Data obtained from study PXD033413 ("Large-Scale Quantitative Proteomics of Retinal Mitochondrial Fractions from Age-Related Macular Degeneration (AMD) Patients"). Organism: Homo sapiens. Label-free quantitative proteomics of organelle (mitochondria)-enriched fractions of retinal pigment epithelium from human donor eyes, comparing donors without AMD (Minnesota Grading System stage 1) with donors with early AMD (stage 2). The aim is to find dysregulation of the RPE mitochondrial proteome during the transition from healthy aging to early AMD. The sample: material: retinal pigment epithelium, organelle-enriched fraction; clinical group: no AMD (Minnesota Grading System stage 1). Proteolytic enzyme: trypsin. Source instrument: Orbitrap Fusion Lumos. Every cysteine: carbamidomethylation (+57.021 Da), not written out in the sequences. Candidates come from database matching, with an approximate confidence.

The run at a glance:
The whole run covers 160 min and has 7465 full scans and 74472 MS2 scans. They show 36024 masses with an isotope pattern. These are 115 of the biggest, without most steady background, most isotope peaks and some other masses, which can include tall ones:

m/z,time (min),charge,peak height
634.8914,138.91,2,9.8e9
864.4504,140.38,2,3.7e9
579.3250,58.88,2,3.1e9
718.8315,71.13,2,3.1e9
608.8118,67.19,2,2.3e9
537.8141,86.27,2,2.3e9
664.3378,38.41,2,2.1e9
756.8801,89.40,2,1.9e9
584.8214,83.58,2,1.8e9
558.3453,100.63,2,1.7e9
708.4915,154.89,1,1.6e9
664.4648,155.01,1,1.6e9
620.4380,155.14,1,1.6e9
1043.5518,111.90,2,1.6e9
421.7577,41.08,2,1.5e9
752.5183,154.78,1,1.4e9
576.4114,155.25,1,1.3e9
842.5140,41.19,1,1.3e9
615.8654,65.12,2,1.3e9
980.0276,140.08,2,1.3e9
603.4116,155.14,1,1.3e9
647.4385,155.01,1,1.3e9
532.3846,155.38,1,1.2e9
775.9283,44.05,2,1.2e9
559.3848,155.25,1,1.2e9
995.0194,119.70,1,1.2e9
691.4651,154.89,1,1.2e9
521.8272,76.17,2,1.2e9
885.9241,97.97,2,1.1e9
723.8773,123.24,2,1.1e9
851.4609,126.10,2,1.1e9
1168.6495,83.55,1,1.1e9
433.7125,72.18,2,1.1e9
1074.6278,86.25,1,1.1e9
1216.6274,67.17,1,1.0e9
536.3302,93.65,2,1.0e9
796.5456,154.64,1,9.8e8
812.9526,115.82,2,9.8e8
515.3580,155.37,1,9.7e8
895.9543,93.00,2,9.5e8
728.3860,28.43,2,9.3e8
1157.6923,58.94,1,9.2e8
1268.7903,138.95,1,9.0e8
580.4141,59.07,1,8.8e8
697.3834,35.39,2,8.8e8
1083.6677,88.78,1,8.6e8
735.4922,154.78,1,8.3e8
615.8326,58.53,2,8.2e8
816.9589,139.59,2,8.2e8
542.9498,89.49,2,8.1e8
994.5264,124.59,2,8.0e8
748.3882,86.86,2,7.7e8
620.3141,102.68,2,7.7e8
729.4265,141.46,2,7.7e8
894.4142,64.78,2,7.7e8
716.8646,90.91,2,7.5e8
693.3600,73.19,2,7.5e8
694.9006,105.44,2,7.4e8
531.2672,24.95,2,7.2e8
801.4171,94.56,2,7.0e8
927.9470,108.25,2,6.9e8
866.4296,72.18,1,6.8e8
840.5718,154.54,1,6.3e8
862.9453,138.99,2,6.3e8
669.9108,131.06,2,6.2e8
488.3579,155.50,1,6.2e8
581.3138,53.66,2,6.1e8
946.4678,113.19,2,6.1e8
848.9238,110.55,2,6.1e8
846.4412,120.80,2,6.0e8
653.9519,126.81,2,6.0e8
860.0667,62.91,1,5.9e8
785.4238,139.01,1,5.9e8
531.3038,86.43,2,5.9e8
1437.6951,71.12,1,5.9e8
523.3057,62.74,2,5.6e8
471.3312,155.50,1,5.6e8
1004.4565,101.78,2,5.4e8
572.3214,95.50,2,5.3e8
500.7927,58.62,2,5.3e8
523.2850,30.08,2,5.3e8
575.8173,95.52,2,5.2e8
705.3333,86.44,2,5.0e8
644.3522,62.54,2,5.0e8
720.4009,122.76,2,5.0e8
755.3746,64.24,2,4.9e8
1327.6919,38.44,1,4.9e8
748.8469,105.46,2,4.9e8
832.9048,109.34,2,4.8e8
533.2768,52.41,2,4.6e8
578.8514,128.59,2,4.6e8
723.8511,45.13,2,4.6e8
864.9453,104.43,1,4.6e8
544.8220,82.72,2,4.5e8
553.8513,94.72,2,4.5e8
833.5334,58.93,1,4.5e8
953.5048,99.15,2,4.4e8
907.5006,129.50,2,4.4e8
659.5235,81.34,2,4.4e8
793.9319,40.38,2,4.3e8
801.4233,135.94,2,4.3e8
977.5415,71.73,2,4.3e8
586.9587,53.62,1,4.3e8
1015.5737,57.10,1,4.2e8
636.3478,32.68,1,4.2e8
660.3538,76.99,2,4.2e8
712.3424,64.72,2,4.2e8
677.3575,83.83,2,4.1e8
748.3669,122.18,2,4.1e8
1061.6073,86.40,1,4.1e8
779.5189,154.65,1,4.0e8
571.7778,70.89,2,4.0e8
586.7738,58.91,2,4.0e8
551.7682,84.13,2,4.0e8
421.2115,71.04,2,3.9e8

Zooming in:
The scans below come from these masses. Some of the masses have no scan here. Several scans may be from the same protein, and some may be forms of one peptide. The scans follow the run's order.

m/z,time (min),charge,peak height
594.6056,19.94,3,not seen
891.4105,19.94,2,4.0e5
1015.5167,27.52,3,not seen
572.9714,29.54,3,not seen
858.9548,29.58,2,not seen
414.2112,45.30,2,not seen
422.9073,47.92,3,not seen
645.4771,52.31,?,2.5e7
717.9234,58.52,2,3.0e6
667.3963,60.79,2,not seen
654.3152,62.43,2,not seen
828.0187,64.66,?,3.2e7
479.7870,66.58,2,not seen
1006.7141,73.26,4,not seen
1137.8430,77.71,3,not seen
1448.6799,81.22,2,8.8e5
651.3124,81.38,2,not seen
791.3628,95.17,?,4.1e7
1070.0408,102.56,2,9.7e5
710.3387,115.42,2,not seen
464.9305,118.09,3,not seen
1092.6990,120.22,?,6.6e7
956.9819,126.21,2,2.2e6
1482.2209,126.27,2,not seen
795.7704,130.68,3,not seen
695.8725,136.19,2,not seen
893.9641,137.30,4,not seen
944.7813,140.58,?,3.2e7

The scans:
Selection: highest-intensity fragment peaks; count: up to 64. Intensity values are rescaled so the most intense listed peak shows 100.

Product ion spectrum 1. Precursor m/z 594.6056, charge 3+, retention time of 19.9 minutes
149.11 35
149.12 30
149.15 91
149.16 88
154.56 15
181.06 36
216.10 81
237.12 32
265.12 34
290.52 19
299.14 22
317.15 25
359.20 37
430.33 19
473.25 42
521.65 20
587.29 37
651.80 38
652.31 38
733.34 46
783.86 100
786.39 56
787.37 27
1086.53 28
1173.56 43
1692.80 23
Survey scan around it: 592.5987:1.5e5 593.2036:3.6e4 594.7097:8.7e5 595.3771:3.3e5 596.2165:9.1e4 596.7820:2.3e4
Best match: SQTYESDGKNQANPSR 99%
Protein: Disintegrin and metalloproteinase domain-containing protein 9 (ADAM9, Q13443)
Labelled peaks:
216.10,b2
237.12,internal TY-CO
265.12,internal TY
299.14,b3-H2O
317.15,b3
359.20,y3
473.25,y4
587.29,y11++
733.34,y13++
783.86,y14++
786.39,y7
1086.53,y10
1173.56,y11

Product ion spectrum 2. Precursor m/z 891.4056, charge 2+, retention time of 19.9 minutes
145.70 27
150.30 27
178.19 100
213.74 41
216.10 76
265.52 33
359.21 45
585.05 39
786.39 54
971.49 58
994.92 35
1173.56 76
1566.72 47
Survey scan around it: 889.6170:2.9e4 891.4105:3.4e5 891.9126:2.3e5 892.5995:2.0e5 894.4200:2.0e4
The same neutral mass as scan 1, at another charge and at about the same time. Shared peaks include scan 1's b2, y3, y7 and y11.
Best match: SQTYESDGKNQANPSR 90%
Protein: Disintegrin and metalloproteinase domain-containing protein 9 (ADAM9, Q13443)
Labelled peaks:
216.10,b2
359.21,y3
786.39,y7
971.49,y9
1173.56,y11
1566.72,y14

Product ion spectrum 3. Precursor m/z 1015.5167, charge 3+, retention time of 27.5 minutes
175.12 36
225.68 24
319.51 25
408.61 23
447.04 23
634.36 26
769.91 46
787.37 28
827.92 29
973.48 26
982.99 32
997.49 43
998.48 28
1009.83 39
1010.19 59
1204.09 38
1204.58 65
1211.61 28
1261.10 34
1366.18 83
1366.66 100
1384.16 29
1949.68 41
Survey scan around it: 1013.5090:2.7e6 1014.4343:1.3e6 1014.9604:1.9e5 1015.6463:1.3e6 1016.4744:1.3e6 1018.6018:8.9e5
Best match: unassigned

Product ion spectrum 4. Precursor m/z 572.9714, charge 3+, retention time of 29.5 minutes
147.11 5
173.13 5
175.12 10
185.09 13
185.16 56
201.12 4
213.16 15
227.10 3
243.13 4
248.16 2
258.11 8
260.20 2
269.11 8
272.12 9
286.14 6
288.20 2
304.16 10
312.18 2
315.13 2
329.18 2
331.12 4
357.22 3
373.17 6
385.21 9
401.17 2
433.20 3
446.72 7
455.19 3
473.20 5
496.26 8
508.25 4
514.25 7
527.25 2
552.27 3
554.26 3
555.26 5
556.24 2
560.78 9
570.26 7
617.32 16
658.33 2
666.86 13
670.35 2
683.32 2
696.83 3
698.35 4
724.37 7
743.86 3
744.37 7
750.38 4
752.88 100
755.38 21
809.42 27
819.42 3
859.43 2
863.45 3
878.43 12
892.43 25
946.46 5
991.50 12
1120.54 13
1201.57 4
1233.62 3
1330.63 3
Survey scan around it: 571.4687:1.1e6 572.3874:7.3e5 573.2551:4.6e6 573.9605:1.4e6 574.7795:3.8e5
Best match: VLGDVIEVHGKHEER 99%
Protein: Alpha-crystallin B chain (CRYAB, P02511)
Labelled peaks:
175.12,y1
185.16,a2
213.16,b2
243.13,internal IE
272.12,internal GDV
286.14,internal LGD
304.16,y2
385.21,b4
433.20,y3
446.72,y7++
496.26,y8++
552.27,y9-NH3++
560.78,y9++
570.26,y4
617.32,y10++
658.33,y11-NH3++
666.86,y11++
698.35,y5
724.37,y12++
743.86,y13-H2O++
744.37,y13-NH3++
752.88,y13++
755.38,y6
809.42,y14++
892.43,y7
991.50,y8
1120.54,y9
1233.62,y10

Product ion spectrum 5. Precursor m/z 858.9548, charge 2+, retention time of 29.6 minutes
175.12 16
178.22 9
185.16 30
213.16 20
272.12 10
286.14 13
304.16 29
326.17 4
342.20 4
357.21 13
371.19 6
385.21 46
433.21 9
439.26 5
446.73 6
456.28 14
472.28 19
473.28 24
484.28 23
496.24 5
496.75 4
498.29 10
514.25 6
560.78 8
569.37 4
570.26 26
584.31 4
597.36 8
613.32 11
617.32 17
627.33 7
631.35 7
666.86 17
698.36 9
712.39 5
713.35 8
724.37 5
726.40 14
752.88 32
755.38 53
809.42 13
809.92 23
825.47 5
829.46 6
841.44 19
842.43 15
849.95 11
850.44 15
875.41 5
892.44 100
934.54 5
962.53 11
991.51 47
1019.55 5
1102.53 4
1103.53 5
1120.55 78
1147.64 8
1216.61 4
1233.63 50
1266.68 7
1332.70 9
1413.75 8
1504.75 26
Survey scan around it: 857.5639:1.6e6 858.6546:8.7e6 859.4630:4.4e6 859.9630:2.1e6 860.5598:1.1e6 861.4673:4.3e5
The same neutral mass as scan 4, in a different charge state and at about the same time. Shared peaks include that scan's y9, y9++, y10, y10++, y11++, y12++, y13++ and y14++.
Best match: VLGDVIEVHGKHEER 99%
Protein: Alpha-crystallin B chain (CRYAB, P02511)
Labelled peaks:
175.12,y1
185.16,a2
213.16,b2
272.12,internal GDV
286.14,internal LGD
304.16,y2
342.20,internal VIE
357.21,a4
385.21,b4
433.21,y3
446.73,y7++
456.28,a5
484.28,b5
560.78,y9++
569.37,a6
570.26,y4
597.36,b6
617.32,y10++
666.86,y11++
698.36,y5
724.37,y12++
726.40,b7
752.88,y13++
755.38,y6
809.42,y14++
809.92,y14++ iso1
825.47,b8
849.95,precursor-H2O++
850.44,precursor-NH3++
875.41,y7-NH3
892.44,y7
962.53,b9
991.51,y8
1019.55,b10
1102.53,y9-H2O
1103.53,y9-NH3
1120.55,y9
1147.64,b11
1216.61,y10-NH3
1233.63,y10
1266.68,b12-H2O
1332.70,y11
1413.75,b13
1504.75,y13

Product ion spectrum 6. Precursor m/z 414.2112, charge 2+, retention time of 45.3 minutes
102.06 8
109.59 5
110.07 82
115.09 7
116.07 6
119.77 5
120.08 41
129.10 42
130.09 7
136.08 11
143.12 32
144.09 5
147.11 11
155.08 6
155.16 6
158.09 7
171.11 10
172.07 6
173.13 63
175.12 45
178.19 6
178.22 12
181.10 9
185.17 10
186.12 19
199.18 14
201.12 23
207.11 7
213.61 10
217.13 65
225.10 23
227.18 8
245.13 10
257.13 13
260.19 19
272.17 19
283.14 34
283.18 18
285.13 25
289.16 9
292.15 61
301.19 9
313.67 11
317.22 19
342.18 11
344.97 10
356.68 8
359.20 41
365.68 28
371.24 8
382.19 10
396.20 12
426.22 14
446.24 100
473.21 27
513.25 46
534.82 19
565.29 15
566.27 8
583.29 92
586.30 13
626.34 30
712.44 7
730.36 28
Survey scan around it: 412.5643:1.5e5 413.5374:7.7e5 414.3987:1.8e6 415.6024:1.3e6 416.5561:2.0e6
Best match: PFHSPSR 99%
Protein: Alpha-crystallin B chain (CRYAB, P02511)
Labelled peaks:
110.07,immonium H
120.08,immonium F
158.09,y1-NH3
175.12,y1
217.13,a2
225.10,internal HS
245.13,b2
283.14,y5-H2O++
285.13,internal FH
292.15,y5++
342.18,y3-NH3
356.68,y6-H2O++
359.20,y3
365.68,y6++
382.19,b3
446.24,y4
565.29,y5-H2O
566.27,b5
583.29,y5
730.36,y6

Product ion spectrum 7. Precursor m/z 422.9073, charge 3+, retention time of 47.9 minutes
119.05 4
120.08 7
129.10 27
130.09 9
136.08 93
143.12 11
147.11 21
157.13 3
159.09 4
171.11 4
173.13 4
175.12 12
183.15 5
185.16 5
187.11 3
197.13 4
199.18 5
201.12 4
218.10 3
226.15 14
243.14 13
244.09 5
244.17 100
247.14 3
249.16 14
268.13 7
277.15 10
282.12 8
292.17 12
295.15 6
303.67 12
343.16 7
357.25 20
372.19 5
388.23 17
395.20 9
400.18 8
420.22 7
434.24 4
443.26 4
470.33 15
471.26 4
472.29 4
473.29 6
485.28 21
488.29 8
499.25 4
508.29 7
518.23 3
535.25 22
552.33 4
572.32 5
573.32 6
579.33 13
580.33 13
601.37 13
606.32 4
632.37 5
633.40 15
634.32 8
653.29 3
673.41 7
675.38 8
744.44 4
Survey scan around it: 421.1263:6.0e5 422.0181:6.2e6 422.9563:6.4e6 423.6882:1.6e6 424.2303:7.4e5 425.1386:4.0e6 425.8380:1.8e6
Best match: YKQDVYLLPK 99%
Protein: Adenosylhomocysteinase 3 (AHCYL2, Q96HN2) (or a close relative)
Labelled peaks:
129.10,y1-H2O
130.09,y1-NH3
136.08,immonium Y
147.11,y1
226.15,y2-H2O
244.09,internal QD
244.17,y2
249.16,internal YL-CO
268.13,b4++
277.15,internal YL
292.17,b2
343.16,internal QDV
357.25,y3
372.19,internal KQD
420.22,b3
470.33,y4
471.26,internal KQDV
518.23,b4-NH3
535.25,b4
552.33,y9++
606.32,a5
633.40,y5
634.32,b5
Apparently also in the isolation window: SGHLLAISPGGVR (3+), giving y1 175.12, b3 282.12, y4 388.23, b4 395.20, y5 485.28, b5 508.29, b6 579.33

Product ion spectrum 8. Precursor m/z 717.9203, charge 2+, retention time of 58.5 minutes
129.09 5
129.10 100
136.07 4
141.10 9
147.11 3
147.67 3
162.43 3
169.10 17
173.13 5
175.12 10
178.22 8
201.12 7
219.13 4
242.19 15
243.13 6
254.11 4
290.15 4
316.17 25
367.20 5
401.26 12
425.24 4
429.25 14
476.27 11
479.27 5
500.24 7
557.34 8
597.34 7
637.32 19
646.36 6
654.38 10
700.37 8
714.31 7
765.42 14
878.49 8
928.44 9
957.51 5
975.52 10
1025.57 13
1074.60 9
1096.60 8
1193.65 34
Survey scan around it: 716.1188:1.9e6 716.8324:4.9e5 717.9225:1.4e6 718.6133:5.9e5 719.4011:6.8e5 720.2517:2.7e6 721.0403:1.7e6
Best match: LKPAFIKPYGTVT 99%
Protein: Trifunctional enzyme subunit beta, mitochondrial (HADHB, P55084)
Labelled peaks:
136.07,immonium Y
201.12,y2-H2O
219.13,y2
242.19,b2
316.17,internal PAF
429.25,internal PAFI
557.34,b5
597.34,y11++
637.32,y6
765.42,y7
878.49,y8
1025.57,y9
1096.60,y10
1193.65,y11

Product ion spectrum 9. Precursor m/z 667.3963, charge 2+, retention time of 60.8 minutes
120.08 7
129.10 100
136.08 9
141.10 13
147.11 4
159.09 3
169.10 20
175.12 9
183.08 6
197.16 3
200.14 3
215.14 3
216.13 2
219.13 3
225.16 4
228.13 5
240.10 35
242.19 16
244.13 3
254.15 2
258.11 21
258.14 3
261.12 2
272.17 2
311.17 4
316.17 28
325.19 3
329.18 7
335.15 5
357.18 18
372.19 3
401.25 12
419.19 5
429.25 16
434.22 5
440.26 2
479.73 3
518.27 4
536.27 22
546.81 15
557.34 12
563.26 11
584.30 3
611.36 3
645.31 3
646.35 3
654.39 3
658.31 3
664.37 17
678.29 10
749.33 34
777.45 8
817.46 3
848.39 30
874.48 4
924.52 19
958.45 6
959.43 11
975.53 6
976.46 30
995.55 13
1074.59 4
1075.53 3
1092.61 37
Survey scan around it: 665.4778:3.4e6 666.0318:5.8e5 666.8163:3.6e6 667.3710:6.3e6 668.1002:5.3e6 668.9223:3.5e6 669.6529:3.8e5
Relative to scan 8, the neutral mass is about 101.05 Da lighter. Shared peaks include that scan's b2 and b5. Shifted by that mass: that scan's y6 to 536.27 (y5 here), y7 to 664.37 (y6 here), y8 to 777.45 (y7 here), y9 to 924.52 (y8 here), y10 to 995.55 (y9 here).
Best match: LKPAFIKPYGTV 99%
Protein: Trifunctional enzyme subunit beta, mitochondrial (HADHB, P55084)
Labelled peaks:
120.08,immonium F
136.08,immonium Y
219.13,y2
225.16,b2-NH3
242.19,b2
258.14,y3-H2O
316.17,internal PAF
419.19,internal PYGT
429.25,internal PAFI
518.27,y5-H2O
536.27,y5
546.81,y10++
557.34,b5
646.35,y6-H2O
654.39,internal PAFIKP
664.37,y6
777.45,y7
924.52,y8
995.55,y9
1092.61,y10

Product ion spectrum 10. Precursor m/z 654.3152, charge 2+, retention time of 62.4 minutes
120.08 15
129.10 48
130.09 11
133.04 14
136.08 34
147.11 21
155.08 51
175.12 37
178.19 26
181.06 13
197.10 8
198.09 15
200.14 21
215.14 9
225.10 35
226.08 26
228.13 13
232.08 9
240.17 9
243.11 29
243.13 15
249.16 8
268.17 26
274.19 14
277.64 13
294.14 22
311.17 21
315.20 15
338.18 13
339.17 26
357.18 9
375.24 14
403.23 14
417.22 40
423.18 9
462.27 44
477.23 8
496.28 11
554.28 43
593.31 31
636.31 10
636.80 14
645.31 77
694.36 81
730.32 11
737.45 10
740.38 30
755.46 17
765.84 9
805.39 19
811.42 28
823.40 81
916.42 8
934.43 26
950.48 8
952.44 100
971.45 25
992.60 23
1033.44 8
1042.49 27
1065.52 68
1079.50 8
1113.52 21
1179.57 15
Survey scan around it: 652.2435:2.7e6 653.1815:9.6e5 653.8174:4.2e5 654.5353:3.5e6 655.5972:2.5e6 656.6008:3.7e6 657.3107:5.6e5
Best match: QNLEETMSSLR 99%
Protein: Neuron navigator 3 (NAV3, Q8IVL0) (or a close relative)
Labelled peaks:
175.12,y1
200.14,internal NL-CO
215.14,internal LE-CO
225.10,b2-H2O
226.08,b2-NH3
228.13,internal NL
243.11,b2
243.13,internal LE
338.18,b3-H2O
339.17,b3-NH3
357.18,internal NLE
375.24,y3
462.27,y4
593.31,y5
645.31,precursor-H2O++
694.36,y6
805.39,y7-H2O
823.40,y7
934.43,y8-H2O
952.44,y8
1065.52,y9
1179.57,y10

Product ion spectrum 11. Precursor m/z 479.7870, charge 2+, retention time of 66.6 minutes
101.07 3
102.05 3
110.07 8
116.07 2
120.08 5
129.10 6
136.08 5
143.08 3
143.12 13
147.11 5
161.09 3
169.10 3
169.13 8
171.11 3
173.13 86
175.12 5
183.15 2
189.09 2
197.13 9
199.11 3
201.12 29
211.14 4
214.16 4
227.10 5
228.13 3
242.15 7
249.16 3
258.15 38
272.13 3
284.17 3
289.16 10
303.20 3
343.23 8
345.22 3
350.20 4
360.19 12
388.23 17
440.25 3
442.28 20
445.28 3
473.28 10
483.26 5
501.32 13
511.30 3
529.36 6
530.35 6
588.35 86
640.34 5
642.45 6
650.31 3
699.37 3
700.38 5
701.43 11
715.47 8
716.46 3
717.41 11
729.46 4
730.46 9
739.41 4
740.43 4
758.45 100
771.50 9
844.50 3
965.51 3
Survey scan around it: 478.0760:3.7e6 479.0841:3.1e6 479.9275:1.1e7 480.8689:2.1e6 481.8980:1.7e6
Best match: SLGISIVGGR 99%
Protein: Multiple PDZ domain protein (MPDZ, O75970)
Labelled peaks:
143.12,internal LG-CO
171.11,internal LG
173.13,a2
175.12,y1
201.12,b2
258.15,b3
272.13,y3-NH3
289.16,y3
388.23,y4
440.25,b5-H2O
501.32,y5
588.35,y6
701.43,y7
758.45,y8

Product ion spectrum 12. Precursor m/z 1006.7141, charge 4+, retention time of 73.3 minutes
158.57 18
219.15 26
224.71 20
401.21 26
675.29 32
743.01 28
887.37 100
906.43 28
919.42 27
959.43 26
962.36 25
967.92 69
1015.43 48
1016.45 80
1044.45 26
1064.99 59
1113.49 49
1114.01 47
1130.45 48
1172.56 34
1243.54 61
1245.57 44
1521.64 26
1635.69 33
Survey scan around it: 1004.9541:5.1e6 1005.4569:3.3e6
Best match: APSQSESEPEKAPLCSVPPPPPSAFAEMGSDHTQSSASK picked at isotope +1 60%
Protein: Multiple PDZ domain protein (MPDZ, O75970), if the peptide is right
Labelled peaks:
919.42,y18++
959.43,y19-NH3++
967.92,y19++
1016.45,y20++
1064.99,y21++
1113.49,y22++
1635.69,y16-H2O

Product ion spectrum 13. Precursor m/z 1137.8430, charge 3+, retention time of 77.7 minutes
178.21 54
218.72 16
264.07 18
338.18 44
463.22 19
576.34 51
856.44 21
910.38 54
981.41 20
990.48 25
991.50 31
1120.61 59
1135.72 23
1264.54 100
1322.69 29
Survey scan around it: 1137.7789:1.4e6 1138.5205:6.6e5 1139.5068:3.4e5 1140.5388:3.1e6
Best match: HLYIDNAYSSDGLNQQLSQPGEAPCEADYR 60%
Protein: FERM and PDZ domain-containing protein 4 (FRMPD4, Q14CM0), if the peptide is right
Labelled peaks:
338.18,y2
910.38,y7
981.41,y8
990.48,b8
1264.54,y11

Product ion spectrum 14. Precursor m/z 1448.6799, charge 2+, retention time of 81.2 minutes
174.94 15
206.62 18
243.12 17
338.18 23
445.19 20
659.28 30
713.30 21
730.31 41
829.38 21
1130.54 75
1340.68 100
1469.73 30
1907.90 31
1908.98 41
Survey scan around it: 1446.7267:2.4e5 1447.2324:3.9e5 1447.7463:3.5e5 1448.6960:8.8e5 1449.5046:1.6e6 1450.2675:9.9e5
Best match: DAVNQMAVCPGNAVEPLPSNSENLQNK 60%
Protein: Multiple PDZ domain protein (MPDZ, O75970), if the peptide is right
Labelled peaks:
659.28,b6
713.30,b7-NH3
730.31,b7
829.38,b8
1130.54,y10
1340.68,y12
1469.73,y13

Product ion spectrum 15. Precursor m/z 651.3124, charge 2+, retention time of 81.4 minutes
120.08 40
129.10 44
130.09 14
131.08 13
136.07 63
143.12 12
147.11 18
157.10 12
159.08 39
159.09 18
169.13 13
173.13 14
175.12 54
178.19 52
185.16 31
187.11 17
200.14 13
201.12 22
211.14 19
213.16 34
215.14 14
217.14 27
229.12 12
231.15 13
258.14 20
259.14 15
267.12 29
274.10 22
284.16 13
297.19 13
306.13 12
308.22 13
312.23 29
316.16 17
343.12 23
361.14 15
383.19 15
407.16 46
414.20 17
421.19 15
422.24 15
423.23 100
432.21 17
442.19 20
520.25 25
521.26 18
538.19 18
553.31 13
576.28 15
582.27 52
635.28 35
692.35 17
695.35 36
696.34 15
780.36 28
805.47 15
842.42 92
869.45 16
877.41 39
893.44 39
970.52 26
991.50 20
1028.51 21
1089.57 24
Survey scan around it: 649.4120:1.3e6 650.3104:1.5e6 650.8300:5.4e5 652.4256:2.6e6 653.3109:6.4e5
Best match: TGDSVFLCFQK 99%
Protein: Ras-related protein Rab-28 (RAB28, P51157)
Labelled peaks:
120.08,immonium F
129.10,y1-H2O
130.09,y1-NH3
131.08,a2
147.11,y1
159.08,b2
258.14,y2-NH3
274.10,b3
343.12,b4-H2O
361.14,b4
421.19,internal FLC
422.24,y3
442.19,b5-H2O
582.27,y4
695.35,y5
842.42,y6
1028.51,y8

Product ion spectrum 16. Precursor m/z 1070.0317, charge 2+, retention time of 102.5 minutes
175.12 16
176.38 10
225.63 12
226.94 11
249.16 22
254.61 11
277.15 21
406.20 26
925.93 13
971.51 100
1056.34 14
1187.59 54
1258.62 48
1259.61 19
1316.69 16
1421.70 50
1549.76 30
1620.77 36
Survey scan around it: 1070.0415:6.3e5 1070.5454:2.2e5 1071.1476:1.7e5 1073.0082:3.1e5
Best match: LYELAQYASEPSEQELLR 99%
Protein: NADPH--cytochrome P450 reductase (POR, P16435)
Labelled peaks:
175.12,y1
249.16,a2
277.15,b2
406.20,b3
971.51,y8
1187.59,y10
1258.62,y11
1421.70,y12

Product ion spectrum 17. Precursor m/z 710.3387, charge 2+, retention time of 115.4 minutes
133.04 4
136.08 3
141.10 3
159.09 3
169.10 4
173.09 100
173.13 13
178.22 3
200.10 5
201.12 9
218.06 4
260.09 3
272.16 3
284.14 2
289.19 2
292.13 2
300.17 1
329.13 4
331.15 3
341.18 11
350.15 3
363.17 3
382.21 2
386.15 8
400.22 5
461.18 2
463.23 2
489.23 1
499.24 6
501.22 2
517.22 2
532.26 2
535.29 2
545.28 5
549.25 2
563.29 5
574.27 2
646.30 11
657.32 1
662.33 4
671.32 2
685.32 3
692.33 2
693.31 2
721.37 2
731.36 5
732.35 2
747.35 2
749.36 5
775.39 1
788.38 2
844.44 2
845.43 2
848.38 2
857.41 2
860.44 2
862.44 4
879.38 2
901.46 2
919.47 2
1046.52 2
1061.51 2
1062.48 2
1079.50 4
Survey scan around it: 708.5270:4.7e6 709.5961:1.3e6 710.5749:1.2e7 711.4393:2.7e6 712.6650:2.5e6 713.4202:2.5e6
Best match: SIAQYWLGCPAPG 99%
Protein: Vitronectin (VTN, P04004)
Labelled peaks:
133.04,immonium C(cam)
136.08,immonium Y
141.10,internal PA-CO
159.09,immonium W
169.10,internal PA
173.09,y2
173.13,a2
200.10,internal AQ
201.12,b2
218.06,internal GC
272.16,b3
292.13,internal QY
300.17,internal WL
329.13,internal CPA
331.15,internal LGC
341.18,y4
350.15,internal YW
363.17,internal AQY
382.21,b4-H2O
386.15,internal GCPA
400.22,b4
463.23,internal YWL
501.22,y5
517.22,internal WLGC
535.29,a5
545.28,b5-H2O
549.25,internal AQYW
563.29,b5
671.32,y7
721.37,a6
731.36,b6-H2O
732.35,b6-NH3
749.36,b6
844.44,b7-H2O
845.43,b7-NH3
857.41,y8
862.44,b7
901.46,b8-H2O
919.47,b8
1061.51,b9-H2O
1062.48,b9-NH3
1079.50,b9

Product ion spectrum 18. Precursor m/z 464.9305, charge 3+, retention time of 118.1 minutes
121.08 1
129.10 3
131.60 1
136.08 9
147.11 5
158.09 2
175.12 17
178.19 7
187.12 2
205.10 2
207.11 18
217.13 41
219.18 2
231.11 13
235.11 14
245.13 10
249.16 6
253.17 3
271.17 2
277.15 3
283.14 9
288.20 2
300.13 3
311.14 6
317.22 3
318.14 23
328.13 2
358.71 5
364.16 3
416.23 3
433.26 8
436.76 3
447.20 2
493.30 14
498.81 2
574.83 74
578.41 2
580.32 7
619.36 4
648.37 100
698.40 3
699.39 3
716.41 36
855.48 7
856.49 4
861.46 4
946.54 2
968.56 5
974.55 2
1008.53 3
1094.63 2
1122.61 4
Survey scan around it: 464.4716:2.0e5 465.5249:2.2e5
Best match: PFYLRPPSFLR 99%
Protein: Alpha-crystallin B chain (CRYAB, P02511)
Labelled peaks:
136.08,immonium Y
158.09,y1-NH3
175.12,y1
207.11,internal SF-CO
217.13,a2
235.11,internal SF
245.13,b2
249.16,internal YL-CO
271.17,y2-NH3
277.15,internal YL
283.14,internal FY-CO
288.20,y2
311.14,internal FY
358.71,y6++
433.26,internal YLR
436.76,y7++
493.30,y8++
574.83,y9++
580.32,internal FYLR
619.36,y5
648.37,y10++
698.40,y6-H2O
716.41,y6
855.48,y7-NH3
968.56,y8-NH3

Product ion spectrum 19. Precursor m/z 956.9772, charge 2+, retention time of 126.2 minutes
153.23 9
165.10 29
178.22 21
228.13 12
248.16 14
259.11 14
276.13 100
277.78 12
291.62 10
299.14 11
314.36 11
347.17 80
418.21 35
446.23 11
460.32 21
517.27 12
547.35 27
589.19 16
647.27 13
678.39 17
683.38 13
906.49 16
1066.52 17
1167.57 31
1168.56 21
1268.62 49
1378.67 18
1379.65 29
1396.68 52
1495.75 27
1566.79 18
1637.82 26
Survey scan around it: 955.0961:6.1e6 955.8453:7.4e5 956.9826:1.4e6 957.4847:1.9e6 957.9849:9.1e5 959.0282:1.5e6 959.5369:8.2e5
Best match: FQAAVQTTCDLMSLVTK 99%
Protein: Phosphorylase b kinase regulatory subunit alpha, skeletal muscle isoform (PHKA1, P46020)
Labelled peaks:
228.13,internal VQ
248.16,y2
259.11,b2-NH3
276.13,b2
347.17,b3
418.21,b4
460.32,y4
517.27,b5
547.35,y5
678.39,y6
906.49,y8
1066.52,y9
1167.57,y10
1268.62,y11
1378.67,y12-H2O
1379.65,y12-NH3
1396.68,y12
1495.75,y13
1566.79,y14
1637.82,y15

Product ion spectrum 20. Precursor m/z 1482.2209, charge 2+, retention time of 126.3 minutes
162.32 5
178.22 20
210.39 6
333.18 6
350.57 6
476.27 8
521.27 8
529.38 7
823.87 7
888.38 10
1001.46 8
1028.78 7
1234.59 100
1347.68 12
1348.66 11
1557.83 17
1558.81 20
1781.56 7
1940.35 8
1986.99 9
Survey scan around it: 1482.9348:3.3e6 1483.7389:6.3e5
Best match: SSTPAIFASDPATCPIIPGCETTIEISK 60%
Protein: Multiple PDZ domain protein (MPDZ, O75970), if the peptide is right
Labelled peaks:
476.27,y4
1234.59,y11
1347.68,y12
1557.83,y14
1986.99,y18

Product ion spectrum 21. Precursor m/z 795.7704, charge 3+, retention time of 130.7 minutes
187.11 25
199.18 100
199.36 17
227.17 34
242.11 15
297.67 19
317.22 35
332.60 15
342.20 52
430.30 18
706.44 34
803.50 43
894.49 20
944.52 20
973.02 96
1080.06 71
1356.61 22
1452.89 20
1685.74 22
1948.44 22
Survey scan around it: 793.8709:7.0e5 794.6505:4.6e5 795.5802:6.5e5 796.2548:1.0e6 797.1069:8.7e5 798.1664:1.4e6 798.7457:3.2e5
Best match: LLDVGTNNEELLRDPLYIGLK 90%
Protein: NADP-dependent malic enzyme, mitochondrial (ME3, Q16798)
Labelled peaks:
199.18,a2
227.17,b2
317.22,y3
342.20,b3
430.30,y4
706.44,y6
803.50,y7
944.52,y16++
973.02,y17++
1080.06,y19++

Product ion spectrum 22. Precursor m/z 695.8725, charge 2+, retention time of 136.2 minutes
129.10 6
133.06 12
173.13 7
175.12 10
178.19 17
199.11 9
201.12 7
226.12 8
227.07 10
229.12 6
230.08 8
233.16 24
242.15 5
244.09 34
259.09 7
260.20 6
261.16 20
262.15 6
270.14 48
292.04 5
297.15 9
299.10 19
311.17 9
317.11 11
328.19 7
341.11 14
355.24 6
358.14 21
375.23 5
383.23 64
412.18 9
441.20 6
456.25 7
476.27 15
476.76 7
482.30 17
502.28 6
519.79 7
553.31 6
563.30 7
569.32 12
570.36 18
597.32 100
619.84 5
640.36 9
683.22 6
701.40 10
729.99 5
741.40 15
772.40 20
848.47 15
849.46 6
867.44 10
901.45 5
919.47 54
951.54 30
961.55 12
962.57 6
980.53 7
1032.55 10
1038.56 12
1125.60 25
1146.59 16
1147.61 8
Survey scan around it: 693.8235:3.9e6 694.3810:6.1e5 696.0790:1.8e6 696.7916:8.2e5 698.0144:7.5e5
Best match: DNSLLFMPNVLK 90%
Protein: FERM and PDZ domain-containing protein 4 (FRMPD4, Q14CM0)
Labelled peaks:
129.10,y1-H2O
230.08,b2
260.20,y2
299.10,b3-H2O
317.11,b3
412.18,b4-H2O
570.36,y5
701.40,y6
848.47,y7
961.55,y8
Apparently also in the isolation window: LFETVEELSSPLTAHVTGR (3+), giving y1 175.12, b2 261.16, y6 640.36, y7 741.40, y9 951.54, y11 1125.60

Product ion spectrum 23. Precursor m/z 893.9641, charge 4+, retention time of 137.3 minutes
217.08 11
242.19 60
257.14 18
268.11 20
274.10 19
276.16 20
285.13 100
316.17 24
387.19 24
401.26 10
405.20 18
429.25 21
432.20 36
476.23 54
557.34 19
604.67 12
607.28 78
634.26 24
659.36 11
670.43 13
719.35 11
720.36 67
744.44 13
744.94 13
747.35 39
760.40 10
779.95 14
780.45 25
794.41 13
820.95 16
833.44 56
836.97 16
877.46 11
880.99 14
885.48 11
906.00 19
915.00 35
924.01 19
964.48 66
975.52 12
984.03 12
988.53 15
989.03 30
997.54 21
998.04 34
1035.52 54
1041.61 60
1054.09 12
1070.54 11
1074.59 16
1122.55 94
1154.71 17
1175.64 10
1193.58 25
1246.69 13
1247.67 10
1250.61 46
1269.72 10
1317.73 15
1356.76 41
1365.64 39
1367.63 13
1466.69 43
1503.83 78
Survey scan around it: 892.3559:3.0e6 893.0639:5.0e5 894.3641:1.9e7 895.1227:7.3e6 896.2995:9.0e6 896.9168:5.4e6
Best match: LKPAFIKPYGTVTAANSSFLTDGASAMLIMAEEK 99%
Protein: Trifunctional enzyme subunit beta, mitochondrial (HADHB, P55084)
Labelled peaks:
217.08,internal TD
242.19,b2
274.10,internal TDG
276.16,y2
316.17,internal PAF
387.19,y3-H2O
405.20,y3
429.25,internal PAFI
476.23,y4
557.34,b5
607.28,y5
670.43,b6
720.36,y6
744.44,b14++
744.94,b14++ iso1
779.95,b15++
780.45,b15++ iso1
833.44,y7
836.97,b16++
915.00,b18-H2O++
924.01,b18++
964.48,y8
988.53,b19-H2O++
989.03,b19-NH3++
997.54,b19++
998.04,b19++ iso1
1035.52,y9
1041.61,b9-NH3
1054.09,b20++
1122.55,y10
1193.58,y11
1250.61,y12
1365.64,y13
1466.69,y14
Apparently also in the isolation window: FHFSDLPLTELELVK (2+), giving b2 285.13, b3 432.20, b5 634.26, b6 747.35, y10 1154.71, y11 1269.72, y12 1356.76, y13 1503.83

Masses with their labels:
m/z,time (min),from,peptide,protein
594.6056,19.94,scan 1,SQTYESDGKNQANPSR,ADAM9
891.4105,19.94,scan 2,SQTYESDGKNQANPSR,ADAM9
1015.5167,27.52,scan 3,not assigned,-
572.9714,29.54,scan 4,VLGDVIEVHGKHEER,CRYAB
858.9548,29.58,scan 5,VLGDVIEVHGKHEER,CRYAB
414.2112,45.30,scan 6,PFHSPSR,CRYAB
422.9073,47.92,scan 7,YKQDVYLLPK,AHCYL2 (or a close relative)
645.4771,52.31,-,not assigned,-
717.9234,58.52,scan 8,LKPAFIKPYGTVT,HADHB
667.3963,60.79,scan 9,LKPAFIKPYGTV,HADHB
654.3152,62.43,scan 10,QNLEETMSSLR,NAV3 (or a close relative)
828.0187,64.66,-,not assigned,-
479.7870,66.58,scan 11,SLGISIVGGR,MPDZ
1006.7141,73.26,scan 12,APSQSESEPEKAPLCSVPPPPPSAFAEMGSDHTQSSASK picked at isotope +1 (uncertain),"MPDZ, if the peptide is right"
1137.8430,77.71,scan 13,HLYIDNAYSSDGLNQQLSQPGEAPCEADYR (uncertain),"FRMPD4, if the peptide is right"
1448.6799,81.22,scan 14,DAVNQMAVCPGNAVEPLPSNSENLQNK (uncertain),"MPDZ, if the peptide is right"
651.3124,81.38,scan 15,TGDSVFLCFQK,RAB28
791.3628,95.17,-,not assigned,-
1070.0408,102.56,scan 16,LYELAQYASEPSEQELLR,POR
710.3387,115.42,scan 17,SIAQYWLGCPAPG,VTN
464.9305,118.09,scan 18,PFYLRPPSFLR,CRYAB
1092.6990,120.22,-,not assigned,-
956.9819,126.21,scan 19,FQAAVQTTCDLMSLVTK,PHKA1
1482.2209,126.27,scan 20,SSTPAIFASDPATCPIIPGCETTIEISK (uncertain),"MPDZ, if the peptide is right"
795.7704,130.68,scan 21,LLDVGTNNEELLRDPLYIGLK,ME3
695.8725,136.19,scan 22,DNSLLFMPNVLK,FRMPD4
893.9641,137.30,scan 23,LKPAFIKPYGTVTAANSSFLTDGASAMLIMAEEK,HADHB
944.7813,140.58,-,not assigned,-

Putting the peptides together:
- Scans 4, 5, 6 and 18: 3 peptides of Alpha-crystallin B chain (CRYAB, P02511). These scans cover residues 16-22, 46-56 and 93-107 of its 175 residues.
- Scans 8, 9 and 23: 3 peptides of Trifunctional enzyme subunit beta, mitochondrial (HADHB, P55084). These scans cover residues 292-325 of its 474 residues.